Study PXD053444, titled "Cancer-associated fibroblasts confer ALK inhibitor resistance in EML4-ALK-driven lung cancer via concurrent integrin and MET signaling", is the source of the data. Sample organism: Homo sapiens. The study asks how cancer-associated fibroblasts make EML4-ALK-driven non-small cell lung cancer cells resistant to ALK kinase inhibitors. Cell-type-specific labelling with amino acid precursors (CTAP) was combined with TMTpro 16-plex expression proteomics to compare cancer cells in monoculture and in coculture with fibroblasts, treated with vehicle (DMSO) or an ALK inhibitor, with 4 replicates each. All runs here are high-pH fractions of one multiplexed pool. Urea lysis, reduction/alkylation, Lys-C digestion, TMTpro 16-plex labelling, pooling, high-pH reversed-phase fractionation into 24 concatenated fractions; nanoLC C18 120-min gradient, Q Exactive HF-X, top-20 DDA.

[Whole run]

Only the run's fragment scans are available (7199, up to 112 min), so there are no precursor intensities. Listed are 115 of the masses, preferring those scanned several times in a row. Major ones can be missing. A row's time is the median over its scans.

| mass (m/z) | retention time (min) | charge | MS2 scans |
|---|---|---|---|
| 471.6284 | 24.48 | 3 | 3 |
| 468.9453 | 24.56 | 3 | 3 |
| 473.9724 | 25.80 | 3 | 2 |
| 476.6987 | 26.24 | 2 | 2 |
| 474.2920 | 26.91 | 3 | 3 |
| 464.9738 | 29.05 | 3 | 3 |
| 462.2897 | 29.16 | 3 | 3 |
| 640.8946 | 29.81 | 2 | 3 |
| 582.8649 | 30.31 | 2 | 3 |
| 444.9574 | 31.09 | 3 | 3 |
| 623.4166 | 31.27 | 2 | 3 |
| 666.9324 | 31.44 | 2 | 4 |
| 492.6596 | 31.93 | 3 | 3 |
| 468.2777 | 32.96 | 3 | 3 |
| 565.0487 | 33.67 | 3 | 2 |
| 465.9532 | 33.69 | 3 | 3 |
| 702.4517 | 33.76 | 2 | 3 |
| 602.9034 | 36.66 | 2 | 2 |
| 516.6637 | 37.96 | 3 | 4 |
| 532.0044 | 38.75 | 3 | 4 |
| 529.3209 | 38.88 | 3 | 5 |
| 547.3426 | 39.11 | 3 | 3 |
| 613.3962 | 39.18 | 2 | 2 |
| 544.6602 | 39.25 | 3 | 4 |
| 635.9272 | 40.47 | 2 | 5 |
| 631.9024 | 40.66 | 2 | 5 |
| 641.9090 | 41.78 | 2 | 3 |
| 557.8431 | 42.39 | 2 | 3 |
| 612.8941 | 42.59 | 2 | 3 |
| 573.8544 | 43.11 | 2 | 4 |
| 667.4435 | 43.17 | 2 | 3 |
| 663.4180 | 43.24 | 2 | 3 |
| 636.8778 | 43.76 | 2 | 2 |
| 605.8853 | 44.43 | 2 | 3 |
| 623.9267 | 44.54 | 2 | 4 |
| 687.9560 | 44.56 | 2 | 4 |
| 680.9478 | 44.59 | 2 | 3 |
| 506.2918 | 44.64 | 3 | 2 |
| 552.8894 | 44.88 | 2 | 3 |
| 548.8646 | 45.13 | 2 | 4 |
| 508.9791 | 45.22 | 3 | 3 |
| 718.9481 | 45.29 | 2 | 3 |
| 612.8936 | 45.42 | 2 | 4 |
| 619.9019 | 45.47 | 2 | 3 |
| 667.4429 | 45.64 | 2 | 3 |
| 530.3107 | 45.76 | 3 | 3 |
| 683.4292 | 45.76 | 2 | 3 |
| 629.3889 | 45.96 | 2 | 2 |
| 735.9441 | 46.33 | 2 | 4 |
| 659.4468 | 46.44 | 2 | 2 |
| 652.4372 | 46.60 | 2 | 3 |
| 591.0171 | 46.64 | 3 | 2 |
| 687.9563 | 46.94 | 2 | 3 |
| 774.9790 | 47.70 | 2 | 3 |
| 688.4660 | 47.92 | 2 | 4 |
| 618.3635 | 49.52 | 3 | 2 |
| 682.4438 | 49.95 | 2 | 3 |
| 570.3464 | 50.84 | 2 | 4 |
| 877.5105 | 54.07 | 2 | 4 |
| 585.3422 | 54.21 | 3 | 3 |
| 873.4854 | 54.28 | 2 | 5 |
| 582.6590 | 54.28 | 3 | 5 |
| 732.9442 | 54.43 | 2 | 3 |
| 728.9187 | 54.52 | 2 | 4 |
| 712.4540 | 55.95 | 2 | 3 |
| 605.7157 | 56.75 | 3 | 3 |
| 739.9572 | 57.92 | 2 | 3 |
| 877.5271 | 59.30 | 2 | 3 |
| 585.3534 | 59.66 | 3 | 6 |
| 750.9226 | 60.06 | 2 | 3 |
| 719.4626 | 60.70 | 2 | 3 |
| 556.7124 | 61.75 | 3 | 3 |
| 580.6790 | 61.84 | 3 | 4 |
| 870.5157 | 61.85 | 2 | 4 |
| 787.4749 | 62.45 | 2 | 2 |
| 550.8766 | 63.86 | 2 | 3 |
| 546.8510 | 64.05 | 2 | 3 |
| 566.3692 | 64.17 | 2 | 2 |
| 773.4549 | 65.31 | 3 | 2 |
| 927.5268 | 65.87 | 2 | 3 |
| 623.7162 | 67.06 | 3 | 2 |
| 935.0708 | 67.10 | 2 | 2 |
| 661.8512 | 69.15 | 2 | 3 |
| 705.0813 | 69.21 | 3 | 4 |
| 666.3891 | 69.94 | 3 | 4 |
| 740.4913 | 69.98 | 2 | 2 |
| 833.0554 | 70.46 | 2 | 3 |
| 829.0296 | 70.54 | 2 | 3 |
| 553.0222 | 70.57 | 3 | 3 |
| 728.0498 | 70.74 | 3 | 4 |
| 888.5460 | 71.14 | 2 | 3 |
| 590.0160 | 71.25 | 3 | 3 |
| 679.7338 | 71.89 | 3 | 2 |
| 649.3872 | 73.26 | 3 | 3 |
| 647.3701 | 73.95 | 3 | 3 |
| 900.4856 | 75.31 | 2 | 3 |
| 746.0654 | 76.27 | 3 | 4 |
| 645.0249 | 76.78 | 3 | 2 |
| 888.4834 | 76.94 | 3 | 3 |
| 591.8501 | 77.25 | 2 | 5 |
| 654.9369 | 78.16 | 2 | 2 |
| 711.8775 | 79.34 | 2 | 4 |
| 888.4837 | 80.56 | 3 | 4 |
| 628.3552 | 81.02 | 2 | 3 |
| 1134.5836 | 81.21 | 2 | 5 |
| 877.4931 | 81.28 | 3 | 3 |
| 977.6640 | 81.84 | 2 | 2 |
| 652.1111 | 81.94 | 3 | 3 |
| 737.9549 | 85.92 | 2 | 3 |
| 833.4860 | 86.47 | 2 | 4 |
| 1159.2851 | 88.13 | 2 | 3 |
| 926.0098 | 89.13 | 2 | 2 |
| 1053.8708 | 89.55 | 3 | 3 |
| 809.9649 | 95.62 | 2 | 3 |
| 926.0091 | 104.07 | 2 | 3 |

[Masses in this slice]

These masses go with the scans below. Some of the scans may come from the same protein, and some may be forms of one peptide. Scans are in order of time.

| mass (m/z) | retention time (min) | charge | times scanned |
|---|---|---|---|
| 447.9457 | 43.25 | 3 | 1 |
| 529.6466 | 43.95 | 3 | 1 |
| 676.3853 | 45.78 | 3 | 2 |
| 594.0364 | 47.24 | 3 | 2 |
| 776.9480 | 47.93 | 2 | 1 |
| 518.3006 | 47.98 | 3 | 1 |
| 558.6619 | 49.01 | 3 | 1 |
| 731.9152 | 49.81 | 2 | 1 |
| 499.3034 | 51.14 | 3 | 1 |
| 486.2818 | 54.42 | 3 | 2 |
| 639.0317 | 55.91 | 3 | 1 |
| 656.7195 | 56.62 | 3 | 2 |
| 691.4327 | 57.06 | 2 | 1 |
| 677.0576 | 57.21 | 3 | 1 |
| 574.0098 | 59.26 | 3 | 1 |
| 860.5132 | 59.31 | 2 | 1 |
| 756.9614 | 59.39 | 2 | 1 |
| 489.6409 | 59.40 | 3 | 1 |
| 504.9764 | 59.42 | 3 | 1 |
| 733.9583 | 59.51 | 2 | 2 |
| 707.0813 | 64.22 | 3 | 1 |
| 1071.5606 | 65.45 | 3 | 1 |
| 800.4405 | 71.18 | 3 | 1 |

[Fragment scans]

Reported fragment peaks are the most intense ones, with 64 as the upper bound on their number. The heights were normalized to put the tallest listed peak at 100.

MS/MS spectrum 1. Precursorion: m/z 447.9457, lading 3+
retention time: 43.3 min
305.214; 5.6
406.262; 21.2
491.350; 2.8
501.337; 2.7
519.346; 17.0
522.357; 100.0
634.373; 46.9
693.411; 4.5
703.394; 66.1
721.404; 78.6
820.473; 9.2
Peak identities: 522.36 [y2]; 406.26 [b1]; 519.35 [b2]; 634.37 [b3]; 721.40 [b4]; 820.47 [b5]; 501.34 [b2-H2O]; 703.39 [b4-H2O]; 491.35 [a2]; 693.41 [a4]; 305.21 [cleaved tag]
Best match: [TMTpro]-TLDSVAK[TMTpro] 99%
Protein: Prelamin-A/C (LMNA, P02545)

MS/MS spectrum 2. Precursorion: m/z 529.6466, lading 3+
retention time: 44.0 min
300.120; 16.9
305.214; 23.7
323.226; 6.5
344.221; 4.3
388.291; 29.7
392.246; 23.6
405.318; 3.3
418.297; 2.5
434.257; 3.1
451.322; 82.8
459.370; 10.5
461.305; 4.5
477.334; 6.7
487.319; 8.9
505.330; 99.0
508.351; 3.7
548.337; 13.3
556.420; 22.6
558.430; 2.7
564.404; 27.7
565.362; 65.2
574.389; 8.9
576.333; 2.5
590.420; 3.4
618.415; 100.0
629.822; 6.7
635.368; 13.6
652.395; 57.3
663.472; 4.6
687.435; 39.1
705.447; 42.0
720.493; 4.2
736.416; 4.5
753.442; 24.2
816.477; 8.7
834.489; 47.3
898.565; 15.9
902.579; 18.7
Peak identities: 451.32 [y1]; 565.36 [y2]; 652.40 [y3]; 753.44 [y4]; 392.25 [b1]; 505.33 [b2]; 618.42 [b3]; 705.45 [b4]; 834.49 [b5]; 548.34 [y2-NH3]; 635.37 [y3-NH3]; 736.42 [y4-NH3]; 487.32 [b2-H2O]; 687.44 [b4-H2O]; 816.48 [b5-H2O]; 477.33 [a2]; 590.42 [a3]; 305.21 [cleaved tag]
Best match: [TMTpro]-SIISETSNK[TMTpro] 99%
Protein: Coiled-coil domain-containing protein 90B, mitochondrial (CCDC90B, Q9GZT6)

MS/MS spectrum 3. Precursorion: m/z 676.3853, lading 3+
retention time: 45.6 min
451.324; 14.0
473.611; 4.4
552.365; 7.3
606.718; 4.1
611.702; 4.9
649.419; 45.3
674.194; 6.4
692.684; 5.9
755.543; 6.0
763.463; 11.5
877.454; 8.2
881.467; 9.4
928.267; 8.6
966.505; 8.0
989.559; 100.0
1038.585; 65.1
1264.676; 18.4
Peak identities: 451.32 [y1]; 552.37 [y2]; 649.42 [y3]; 763.46 [y4]; 989.56 [y6]; 1038.59 [b6]; 1264.68 [b8]
Best match: [TMTpro]-VRYSLDPENPTK[TMTpro] 90%
Protein: Large ribosomal subunit protein uL22 (RPL17, P18621)

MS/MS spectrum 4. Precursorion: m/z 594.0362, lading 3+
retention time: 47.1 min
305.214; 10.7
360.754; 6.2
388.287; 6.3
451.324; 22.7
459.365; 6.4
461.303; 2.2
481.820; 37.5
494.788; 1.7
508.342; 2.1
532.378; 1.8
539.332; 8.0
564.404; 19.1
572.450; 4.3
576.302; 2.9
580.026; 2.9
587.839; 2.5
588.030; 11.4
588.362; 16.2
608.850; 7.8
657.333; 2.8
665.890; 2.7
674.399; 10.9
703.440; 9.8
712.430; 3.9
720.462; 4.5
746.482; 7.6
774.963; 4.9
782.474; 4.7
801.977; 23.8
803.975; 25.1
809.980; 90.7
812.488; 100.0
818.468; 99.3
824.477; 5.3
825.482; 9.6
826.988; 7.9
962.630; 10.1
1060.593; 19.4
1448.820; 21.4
Peak identities: 451.32 [y1]; 564.40 [y2]; 360.75 [y3^2+]; 962.63 [y5]; 481.82 [y5^2+]; 539.33 [y6^2+]; 703.44 [b3]; 818.47 [b4]; 1060.59 [b6]; 608.85 [b7^2+]; 588.03 [precursor-H2O^3+]; 588.36 [precursor-NH3^3+]; 305.21 [cleaved tag]
Best match: [TMTpro]-LREDLERLK[TMTpro] 98%
Protein: Small ribosomal subunit protein uS13 (RPS18, P62269)

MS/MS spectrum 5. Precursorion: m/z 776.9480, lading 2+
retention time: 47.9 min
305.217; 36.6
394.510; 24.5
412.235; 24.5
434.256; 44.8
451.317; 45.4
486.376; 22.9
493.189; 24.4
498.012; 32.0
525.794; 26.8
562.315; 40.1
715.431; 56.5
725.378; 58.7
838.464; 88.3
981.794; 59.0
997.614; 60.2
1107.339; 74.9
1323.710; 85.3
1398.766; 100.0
Peak identities: 451.32 [y1]; 715.43 [y3]; 434.26 [b1]; 562.32 [b2]; 725.38 [b3]; 838.46 [b4]; 305.22 [cleaved tag]
Best match: [TMTpro]-EQYLYTK[TMTpro] 95%
Protein: Mitochondrial inner membrane m-AAA protease component AFG3L2 (AFG3L2, Q9Y4W6)

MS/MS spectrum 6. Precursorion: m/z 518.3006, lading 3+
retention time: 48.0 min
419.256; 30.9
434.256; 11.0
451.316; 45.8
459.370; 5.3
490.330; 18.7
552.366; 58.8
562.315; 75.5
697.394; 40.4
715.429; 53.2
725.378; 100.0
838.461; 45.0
The same neutral mass as scan 5, in a different charge state and at about the same time. Recurring here: scan 5's b1, b2, b3, b4, y1 and y3.
Peak identities: 451.32 [y1]; 552.37 [y2]; 715.43 [y3]; 434.26 [b1]; 562.32 [b2]; 725.38 [b3]; 838.46 [b4]
Best match: [TMTpro]-EQYLYTK[TMTpro] 99%
Protein: Mitochondrial inner membrane m-AAA protease component AFG3L2 (AFG3L2, Q9Y4W6)

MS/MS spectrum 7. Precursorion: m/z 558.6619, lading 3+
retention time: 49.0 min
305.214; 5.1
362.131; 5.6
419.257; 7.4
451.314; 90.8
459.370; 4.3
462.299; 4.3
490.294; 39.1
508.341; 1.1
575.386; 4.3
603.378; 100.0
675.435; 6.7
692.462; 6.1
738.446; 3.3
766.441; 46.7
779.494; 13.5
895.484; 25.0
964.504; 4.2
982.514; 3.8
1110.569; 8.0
Peak identities: 692.46 [y3]; 779.49 [y4]; 419.26 [b1]; 490.29 [b2]; 603.38 [b3]; 766.44 [b4]; 895.48 [b5]; 982.51 [b6]; 1110.57 [b7]; 675.44 [y3-NH3]; 964.50 [b6-H2O]; 462.30 [a2]; 575.39 [a3]; 738.45 [a4]; 305.21 [cleaved tag]
Best match: [TMTpro]-NALYESQLK[TMTpro] 99%
Protein: Transmembrane protein 181 (TMEM181, Q9P2C4)

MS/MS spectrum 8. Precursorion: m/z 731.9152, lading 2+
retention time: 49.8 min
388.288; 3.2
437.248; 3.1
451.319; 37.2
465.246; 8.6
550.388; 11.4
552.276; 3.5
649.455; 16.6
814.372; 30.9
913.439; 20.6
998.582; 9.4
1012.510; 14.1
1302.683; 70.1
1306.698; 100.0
Peak identities: 451.32 [y1]; 550.39 [y2]; 649.46 [y3]; 998.58 [y6]; 465.25 [b1]; 552.28 [b2]; 814.37 [b4]; 913.44 [b5]; 1012.51 [b6]; 437.25 [a1]
Best match: [TMTpro]-C[Carbamidomethyl]SFDVVK[TMTpro] 99%
Protein: Coatomer subunit gamma-1 (COPG1, Q9Y678)

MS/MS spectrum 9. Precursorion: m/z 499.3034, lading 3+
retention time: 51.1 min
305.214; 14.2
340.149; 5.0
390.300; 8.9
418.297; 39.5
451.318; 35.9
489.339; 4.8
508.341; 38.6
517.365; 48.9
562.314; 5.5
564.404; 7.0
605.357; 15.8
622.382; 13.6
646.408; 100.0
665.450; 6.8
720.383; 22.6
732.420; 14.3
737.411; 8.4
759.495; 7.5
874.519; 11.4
Peak identities: 451.32 [y1]; 508.34 [y2]; 622.38 [y3]; 737.41 [y4]; 418.30 [b1]; 517.37 [b2]; 646.41 [b3]; 759.50 [b4]; 874.52 [b5]; 605.36 [y3-NH3]; 720.38 [y4-NH3]; 390.30 [a1]; 305.21 [cleaved tag]
Best match: [TMTpro]-LVEIDNGK[TMTpro] 99%
Protein: Prelamin-A/C (LMNA, P02545)

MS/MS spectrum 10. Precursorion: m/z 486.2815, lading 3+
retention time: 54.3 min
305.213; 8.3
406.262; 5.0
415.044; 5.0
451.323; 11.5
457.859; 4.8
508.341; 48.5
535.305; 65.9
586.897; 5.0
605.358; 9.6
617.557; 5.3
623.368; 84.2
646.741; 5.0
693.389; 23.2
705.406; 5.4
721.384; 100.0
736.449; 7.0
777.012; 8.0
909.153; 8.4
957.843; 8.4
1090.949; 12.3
Peak identities: 451.32 [y1]; 508.34 [y2]; 623.37 [y3]; 736.45 [y4]; 406.26 [b1]; 535.31 [b2]; 721.38 [b3]; 605.36 [y3-H2O]; 693.39 [a3]; 305.21 [cleaved tag]
Best match: [TMTpro]-TEWLDGK[TMTpro] 99%
Protein: Peptidyl-prolyl cis-trans isomerase A (PPIA, P62937) (or a close relative)

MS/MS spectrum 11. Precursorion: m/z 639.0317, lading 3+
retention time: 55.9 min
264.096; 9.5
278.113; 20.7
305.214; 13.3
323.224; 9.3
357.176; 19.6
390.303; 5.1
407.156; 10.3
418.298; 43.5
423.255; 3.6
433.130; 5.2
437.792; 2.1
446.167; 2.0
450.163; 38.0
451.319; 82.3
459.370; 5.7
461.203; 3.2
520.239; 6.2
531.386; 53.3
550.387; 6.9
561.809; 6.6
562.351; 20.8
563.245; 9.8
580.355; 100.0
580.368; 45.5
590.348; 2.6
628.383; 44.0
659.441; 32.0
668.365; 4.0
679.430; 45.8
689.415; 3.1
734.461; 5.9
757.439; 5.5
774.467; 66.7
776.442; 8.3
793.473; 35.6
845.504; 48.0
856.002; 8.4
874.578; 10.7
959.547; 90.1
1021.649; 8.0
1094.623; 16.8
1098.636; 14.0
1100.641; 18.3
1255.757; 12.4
Peak identities: 451.32 [y1]; 679.43 [y3]; 793.47 [y4]; 418.30 [b1]; 531.39 [b2]; 659.44 [b3]; 774.47 [b4]; 845.50 [b5]; 959.55 [b6]; 562.35 [y2-H2O]; 776.44 [y4-NH3]; 757.44 [b4-NH3]; 390.30 [a1]; 278.11 [NY internal]; 357.18 [LQD internal]; 305.21 [cleaved tag]
Best match: [TMTpro]-LLQDANYNVEK[TMTpro] 99%
Protein: ATP-dependent clpX-like chaperone, mitochondrial (CLPX, O76031)

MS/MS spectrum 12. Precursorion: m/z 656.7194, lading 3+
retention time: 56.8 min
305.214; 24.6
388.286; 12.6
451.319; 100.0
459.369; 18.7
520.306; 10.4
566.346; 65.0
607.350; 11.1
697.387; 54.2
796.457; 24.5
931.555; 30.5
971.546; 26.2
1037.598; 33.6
Peak identities: 451.32 [y1]; 566.35 [y2]; 697.39 [y3]; 796.46 [y4]; 1037.60 [y7]; 931.56 [b5]; 971.55 [b6-NH3]; 305.21 [cleaved tag]
Best match: [TMTpro]-LIRDEGLAVMDK[TMTpro] 90%
Protein: Aspartyl/asparaginyl beta-hydroxylase (ASPH, Q12797)

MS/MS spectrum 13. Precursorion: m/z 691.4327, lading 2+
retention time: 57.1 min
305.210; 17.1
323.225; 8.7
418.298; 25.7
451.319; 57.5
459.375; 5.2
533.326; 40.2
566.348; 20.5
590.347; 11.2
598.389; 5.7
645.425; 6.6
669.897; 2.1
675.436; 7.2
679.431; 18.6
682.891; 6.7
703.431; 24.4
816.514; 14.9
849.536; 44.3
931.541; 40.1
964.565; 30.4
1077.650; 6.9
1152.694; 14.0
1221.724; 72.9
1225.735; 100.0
Peak identities: 451.32 [y1]; 566.35 [y2]; 679.43 [y3]; 849.54 [y5]; 964.57 [y6]; 418.30 [b1]; 533.33 [b2]; 590.35 [b3]; 703.43 [b4]; 816.51 [b5]; 931.54 [b6]; 675.44 [a4]
Best match: [TMTpro]-IDGIIDK[TMTpro] 85%; else [TMTpro]-LDGILDK[TMTpro] 15%
Mass alone cannot separate the I and L versions.
Protein: Synapse-associated protein 1 (SYAP1, Q96A49) (or a close relative)

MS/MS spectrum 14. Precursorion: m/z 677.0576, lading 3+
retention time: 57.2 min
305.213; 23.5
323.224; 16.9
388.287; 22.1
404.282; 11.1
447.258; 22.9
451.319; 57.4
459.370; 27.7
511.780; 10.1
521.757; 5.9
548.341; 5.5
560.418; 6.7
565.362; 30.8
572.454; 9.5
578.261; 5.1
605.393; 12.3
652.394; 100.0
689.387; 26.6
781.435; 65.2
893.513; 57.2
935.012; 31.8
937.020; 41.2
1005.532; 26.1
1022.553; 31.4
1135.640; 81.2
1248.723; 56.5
Peak identities: 451.32 [y1]; 565.36 [y2]; 652.39 [y3]; 781.44 [y4]; 404.28 [b1]; 893.51 [b5]; 447.26 [b5^2+]; 1022.55 [b6]; 511.78 [b6^2+]; 1135.64 [b7]; 1248.72 [b8]; 689.39 [b9^2+]; 1005.53 [b6-NH3]; 305.21 [cleaved tag]
Best match: [TMTpro]-VRFADEILESNK[TMTpro] 99%
Protein: E3 ubiquitin-protein ligase listerin (LTN1, O94822)

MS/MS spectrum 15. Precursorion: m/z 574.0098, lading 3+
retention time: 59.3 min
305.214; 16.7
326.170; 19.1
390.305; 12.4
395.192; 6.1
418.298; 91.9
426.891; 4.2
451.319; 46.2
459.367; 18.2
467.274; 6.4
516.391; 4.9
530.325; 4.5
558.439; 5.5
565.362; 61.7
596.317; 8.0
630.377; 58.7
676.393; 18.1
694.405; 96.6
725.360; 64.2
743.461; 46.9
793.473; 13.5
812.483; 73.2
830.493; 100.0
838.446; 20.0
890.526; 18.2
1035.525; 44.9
Peak identities: 451.32 [y1]; 565.36 [y2]; 694.41 [y3]; 793.47 [y4]; 890.53 [y5]; 418.30 [b1]; 630.38 [b3]; 743.46 [b4]; 830.49 [b5]; 676.39 [y3-H2O]; 812.48 [b5-H2O]; 390.31 [a1]; 326.17 [PDL internal]; 305.21 [cleaved tag]
Best match: [TMTpro]-LPDLSPVENK[TMTpro] 99%
Protein: Protein PRRC2C (PRRC2C, Q9Y520)

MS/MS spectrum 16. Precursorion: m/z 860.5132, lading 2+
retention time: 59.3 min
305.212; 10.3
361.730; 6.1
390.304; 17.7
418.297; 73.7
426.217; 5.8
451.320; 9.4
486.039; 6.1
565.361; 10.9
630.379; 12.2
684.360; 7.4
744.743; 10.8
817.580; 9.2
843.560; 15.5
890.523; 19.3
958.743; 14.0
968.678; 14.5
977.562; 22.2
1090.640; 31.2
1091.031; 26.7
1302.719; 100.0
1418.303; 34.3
Same neutral mass as scan 15, at another charge and at about the same time. Recurring here: that scan's b1, b3, y1, y2 and y5.
Peak identities: 451.32 [y1]; 565.36 [y2]; 890.52 [y5]; 977.56 [y6]; 1090.64 [y7]; 1302.72 [y9]; 418.30 [b1]; 630.38 [b3]; 390.30 [a1]; 305.21 [cleaved tag]
Best match: [TMTpro]-LPDLSPVENK[TMTpro] 99%
Protein: Protein PRRC2C (PRRC2C, Q9Y520)

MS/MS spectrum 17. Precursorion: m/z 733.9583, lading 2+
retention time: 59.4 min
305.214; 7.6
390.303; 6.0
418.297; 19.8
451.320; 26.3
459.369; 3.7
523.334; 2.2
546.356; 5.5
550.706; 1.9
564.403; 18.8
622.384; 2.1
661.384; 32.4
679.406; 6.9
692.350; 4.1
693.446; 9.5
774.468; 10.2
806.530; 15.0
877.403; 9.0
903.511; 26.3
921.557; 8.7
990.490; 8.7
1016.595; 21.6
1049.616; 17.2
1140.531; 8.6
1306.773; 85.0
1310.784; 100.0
Peak identities: 451.32 [y1]; 564.40 [y2]; 693.45 [y3]; 806.53 [y4]; 921.56 [y5]; 1049.62 [y6]; 418.30 [b1]; 546.36 [b2]; 661.38 [b3]; 774.47 [b4]; 903.51 [b5]; 1016.60 [b6]; 390.30 [a1]; 305.21 [cleaved tag]
Best match: [TMTpro]-LQDLELK[TMTpro] 95%
Protein: Vigilin (HDLBP, Q00341) (or a close relative)

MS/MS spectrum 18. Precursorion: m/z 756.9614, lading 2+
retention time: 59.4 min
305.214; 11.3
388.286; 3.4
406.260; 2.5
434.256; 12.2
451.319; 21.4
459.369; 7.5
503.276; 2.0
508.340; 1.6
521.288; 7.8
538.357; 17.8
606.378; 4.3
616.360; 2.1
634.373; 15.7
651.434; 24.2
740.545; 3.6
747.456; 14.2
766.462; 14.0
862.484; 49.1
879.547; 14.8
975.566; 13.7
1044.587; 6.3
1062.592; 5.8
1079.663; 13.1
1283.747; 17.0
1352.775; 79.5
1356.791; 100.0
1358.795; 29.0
Peak identities: 451.32 [y1]; 538.36 [y2]; 651.43 [y3]; 766.46 [y4]; 879.55 [y5]; 1079.66 [y7]; 434.26 [b1]; 521.29 [b2]; 634.37 [b3]; 747.46 [b4]; 862.48 [b5]; 975.57 [b6]; 1062.59 [b7]; 503.28 [b2-H2O]; 616.36 [b3-H2O]; 1044.59 [b7-H2O]; 406.26 [a1]; 606.38 [a3]; 305.21 [cleaved tag]
Best match: [TMTpro]-ESILDLSK[TMTpro] 99%
Protein: U6 snRNA-associated Sm-like protein LSm7 (LSM7, Q9UK45)

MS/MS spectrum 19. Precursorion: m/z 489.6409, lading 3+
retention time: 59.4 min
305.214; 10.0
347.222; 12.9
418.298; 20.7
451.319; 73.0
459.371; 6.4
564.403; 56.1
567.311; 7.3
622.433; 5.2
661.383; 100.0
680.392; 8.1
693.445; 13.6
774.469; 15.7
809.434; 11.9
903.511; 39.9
The same neutral mass as scan 17, in a different charge state and at about the same time. Shared peaks include that scan's b1, b3, b4, b5, y1, y2 and y3.
Peak identities: 451.32 [y1]; 564.40 [y2]; 693.45 [y3]; 418.30 [b1]; 661.38 [b3]; 774.47 [b4]; 903.51 [b5]; 305.21 [cleaved tag]
Best match: [TMTpro]-LQDLELK[TMTpro] 95%
Protein: Vigilin (HDLBP, Q00341) (or a close relative)

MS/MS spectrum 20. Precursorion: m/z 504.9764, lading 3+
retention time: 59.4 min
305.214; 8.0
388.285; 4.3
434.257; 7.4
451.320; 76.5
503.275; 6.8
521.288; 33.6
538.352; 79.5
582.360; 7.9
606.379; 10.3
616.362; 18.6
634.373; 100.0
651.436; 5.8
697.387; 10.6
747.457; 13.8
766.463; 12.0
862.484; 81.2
The same neutral mass as scan 18, at another charge and at about the same time. Shared peaks include scan 18's b2, b3, b4, b5, y1, y2, y3 and y4.
Peak identities: 451.32 [y1]; 538.35 [y2]; 651.44 [y3]; 766.46 [y4]; 434.26 [b1]; 521.29 [b2]; 634.37 [b3]; 747.46 [b4]; 862.48 [b5]; 503.28 [b2-H2O]; 616.36 [b3-H2O]; 606.38 [a3]; 305.21 [cleaved tag]
Best match: [TMTpro]-ESILDLSK[TMTpro] 99%
Protein: U6 snRNA-associated Sm-like protein LSm7 (LSM7, Q9UK45)

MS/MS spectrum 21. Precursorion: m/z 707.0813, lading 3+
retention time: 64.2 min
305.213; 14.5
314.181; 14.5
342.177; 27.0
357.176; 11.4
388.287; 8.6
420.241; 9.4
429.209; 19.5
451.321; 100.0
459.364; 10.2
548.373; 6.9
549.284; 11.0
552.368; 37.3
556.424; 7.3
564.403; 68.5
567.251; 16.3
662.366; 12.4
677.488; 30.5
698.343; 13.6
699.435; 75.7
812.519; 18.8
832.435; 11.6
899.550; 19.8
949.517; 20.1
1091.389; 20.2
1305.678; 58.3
Peak identities: 451.32 [y1]; 564.40 [y2]; 677.49 [y3]; 420.24 [b1]; 549.28 [b2]; 662.37 [b3]; 949.52 [b6]; 1305.68 [b9]; 832.44 [b5-H2O]; 357.18 [LQD internal]; 305.21 [cleaved tag]
Best match: [TMTpro]-DEITSVLQDHLIK[TMTpro] 99%
Protein: E3 ubiquitin-protein ligase listerin (LTN1, O94822)

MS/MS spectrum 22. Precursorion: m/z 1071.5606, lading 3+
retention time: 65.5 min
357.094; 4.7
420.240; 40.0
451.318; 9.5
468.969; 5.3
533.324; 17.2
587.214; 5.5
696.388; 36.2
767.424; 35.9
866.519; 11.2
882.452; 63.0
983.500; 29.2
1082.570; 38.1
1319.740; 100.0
Peak identities: 451.32 [y1]; 866.52 [y4]; 1319.74 [y9]; 420.24 [b1]; 533.32 [b2]; 696.39 [b3]; 767.42 [b4]
Best match: [TMTpro]-DLYANTVLSGGSTM[Oxidation]YPGIADRMQK[TMTpro] 90%
Protein: Beta-actin-like protein 2 (ACTBL2, Q562R1)

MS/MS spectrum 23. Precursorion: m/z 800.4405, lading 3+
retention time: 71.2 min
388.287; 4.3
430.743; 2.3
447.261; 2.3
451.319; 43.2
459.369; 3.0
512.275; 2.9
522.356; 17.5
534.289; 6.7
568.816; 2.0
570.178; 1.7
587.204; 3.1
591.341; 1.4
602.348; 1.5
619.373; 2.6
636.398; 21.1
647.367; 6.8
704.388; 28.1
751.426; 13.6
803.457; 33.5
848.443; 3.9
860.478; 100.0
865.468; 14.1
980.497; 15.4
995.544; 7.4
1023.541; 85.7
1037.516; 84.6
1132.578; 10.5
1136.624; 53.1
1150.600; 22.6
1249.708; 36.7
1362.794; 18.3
Peak identities: 451.32 [y1]; 522.36 [y2]; 636.40 [y3]; 751.43 [y4]; 865.47 [y5]; 980.50 [y6]; 1037.52 [y7]; 1150.60 [y8]; 534.29 [b2]; 647.37 [b3]; 704.39 [b4]; 803.46 [b5]; 860.48 [b6]; 1023.54 [b7]; 1136.62 [b8]; 1249.71 [b9]; 1362.79 [b10]; 848.44 [y5-NH3]; 619.37 [a3]; 995.54 [a7]; 447.26 [GYLL internal]
Best match: [TMTpro]-NDLGVGYLLIGDNDNAK[TMTpro] 99%
Protein: Aspartyl/asparaginyl beta-hydroxylase (ASPH, Q12797)

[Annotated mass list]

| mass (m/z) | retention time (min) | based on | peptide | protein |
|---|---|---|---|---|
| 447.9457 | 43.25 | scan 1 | [TMTpro]-TLDSVAK[TMTpro] | LMNA |
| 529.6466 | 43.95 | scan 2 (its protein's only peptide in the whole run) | [TMTpro]-SIISETSNK[TMTpro] | CCDC90B (rests on one peptide) |
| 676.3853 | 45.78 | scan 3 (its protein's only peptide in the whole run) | [TMTpro]-VRYSLDPENPTK[TMTpro] | RPL17 (rests on one peptide) |
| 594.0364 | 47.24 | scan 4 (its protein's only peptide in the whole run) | [TMTpro]-LREDLERLK[TMTpro] | RPS18 (rests on one peptide) |
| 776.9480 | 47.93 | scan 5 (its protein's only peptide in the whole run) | [TMTpro]-EQYLYTK[TMTpro] | AFG3L2 (rests on one peptide) |
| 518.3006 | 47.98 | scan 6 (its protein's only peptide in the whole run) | [TMTpro]-EQYLYTK[TMTpro] | AFG3L2 (rests on one peptide) |
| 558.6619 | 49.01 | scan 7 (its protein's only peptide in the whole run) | [TMTpro]-NALYESQLK[TMTpro] | TMEM181 (rests on one peptide) |
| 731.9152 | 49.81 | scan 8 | [TMTpro]-C[Carbamidomethyl]SFDVVK[TMTpro] | COPG1 |
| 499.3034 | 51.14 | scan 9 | [TMTpro]-LVEIDNGK[TMTpro] | LMNA |
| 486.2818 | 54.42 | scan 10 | [TMTpro]-TEWLDGK[TMTpro] | PPIA (or a close relative) |
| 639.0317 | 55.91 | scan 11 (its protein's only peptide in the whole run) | [TMTpro]-LLQDANYNVEK[TMTpro] | CLPX (rests on one peptide) |
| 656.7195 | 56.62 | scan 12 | [TMTpro]-LIRDEGLAVMDK[TMTpro] | ASPH |
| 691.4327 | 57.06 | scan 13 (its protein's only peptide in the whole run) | [TMTpro]-IDGIIDK[TMTpro] | SYAP1 (or a close relative) (rests on one peptide) |
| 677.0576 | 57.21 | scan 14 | [TMTpro]-VRFADEILESNK[TMTpro] | LTN1 |
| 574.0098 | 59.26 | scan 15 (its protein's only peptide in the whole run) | [TMTpro]-LPDLSPVENK[TMTpro] | PRRC2C (rests on one peptide) |
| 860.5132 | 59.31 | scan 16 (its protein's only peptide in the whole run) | [TMTpro]-LPDLSPVENK[TMTpro] | PRRC2C (rests on one peptide) |
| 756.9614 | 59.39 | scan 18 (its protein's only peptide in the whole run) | [TMTpro]-ESILDLSK[TMTpro] | LSM7 (rests on one peptide) |
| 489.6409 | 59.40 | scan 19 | [TMTpro]-LQDLELK[TMTpro] | HDLBP (or a close relative) |
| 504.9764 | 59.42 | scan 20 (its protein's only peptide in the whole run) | [TMTpro]-ESILDLSK[TMTpro] | LSM7 (rests on one peptide) |
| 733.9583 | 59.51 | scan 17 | [TMTpro]-LQDLELK[TMTpro] | HDLBP (or a close relative) |
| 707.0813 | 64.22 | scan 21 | [TMTpro]-DEITSVLQDHLIK[TMTpro] | LTN1 |
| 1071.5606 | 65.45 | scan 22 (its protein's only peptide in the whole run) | [TMTpro]-DLYANTVLSGGSTM[Oxidation]YPGIADRMQK[TMTpro] | ACTBL2 (rests on one peptide) |
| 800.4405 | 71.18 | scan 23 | [TMTpro]-NDLGVGYLLIGDNDNAK[TMTpro] | ASPH |

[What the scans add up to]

- Scans 1 and 9: 2 peptides of Prelamin-A/C (LMNA, P02545). These scans cover residues 91-97 and 226-233 of its 664 residues.
- Scans 12 and 23: 2 peptides of Aspartyl/asparaginyl beta-hydroxylase (ASPH, Q12797). These scans cover residues 458-474 and 596-607 of its 758 residues.
- Scans 14 and 21: 2 peptides of E3 ubiquitin-protein ligase listerin (LTN1, O94822). These scans cover residues 188-200 and 539-550 of its 1766 residues.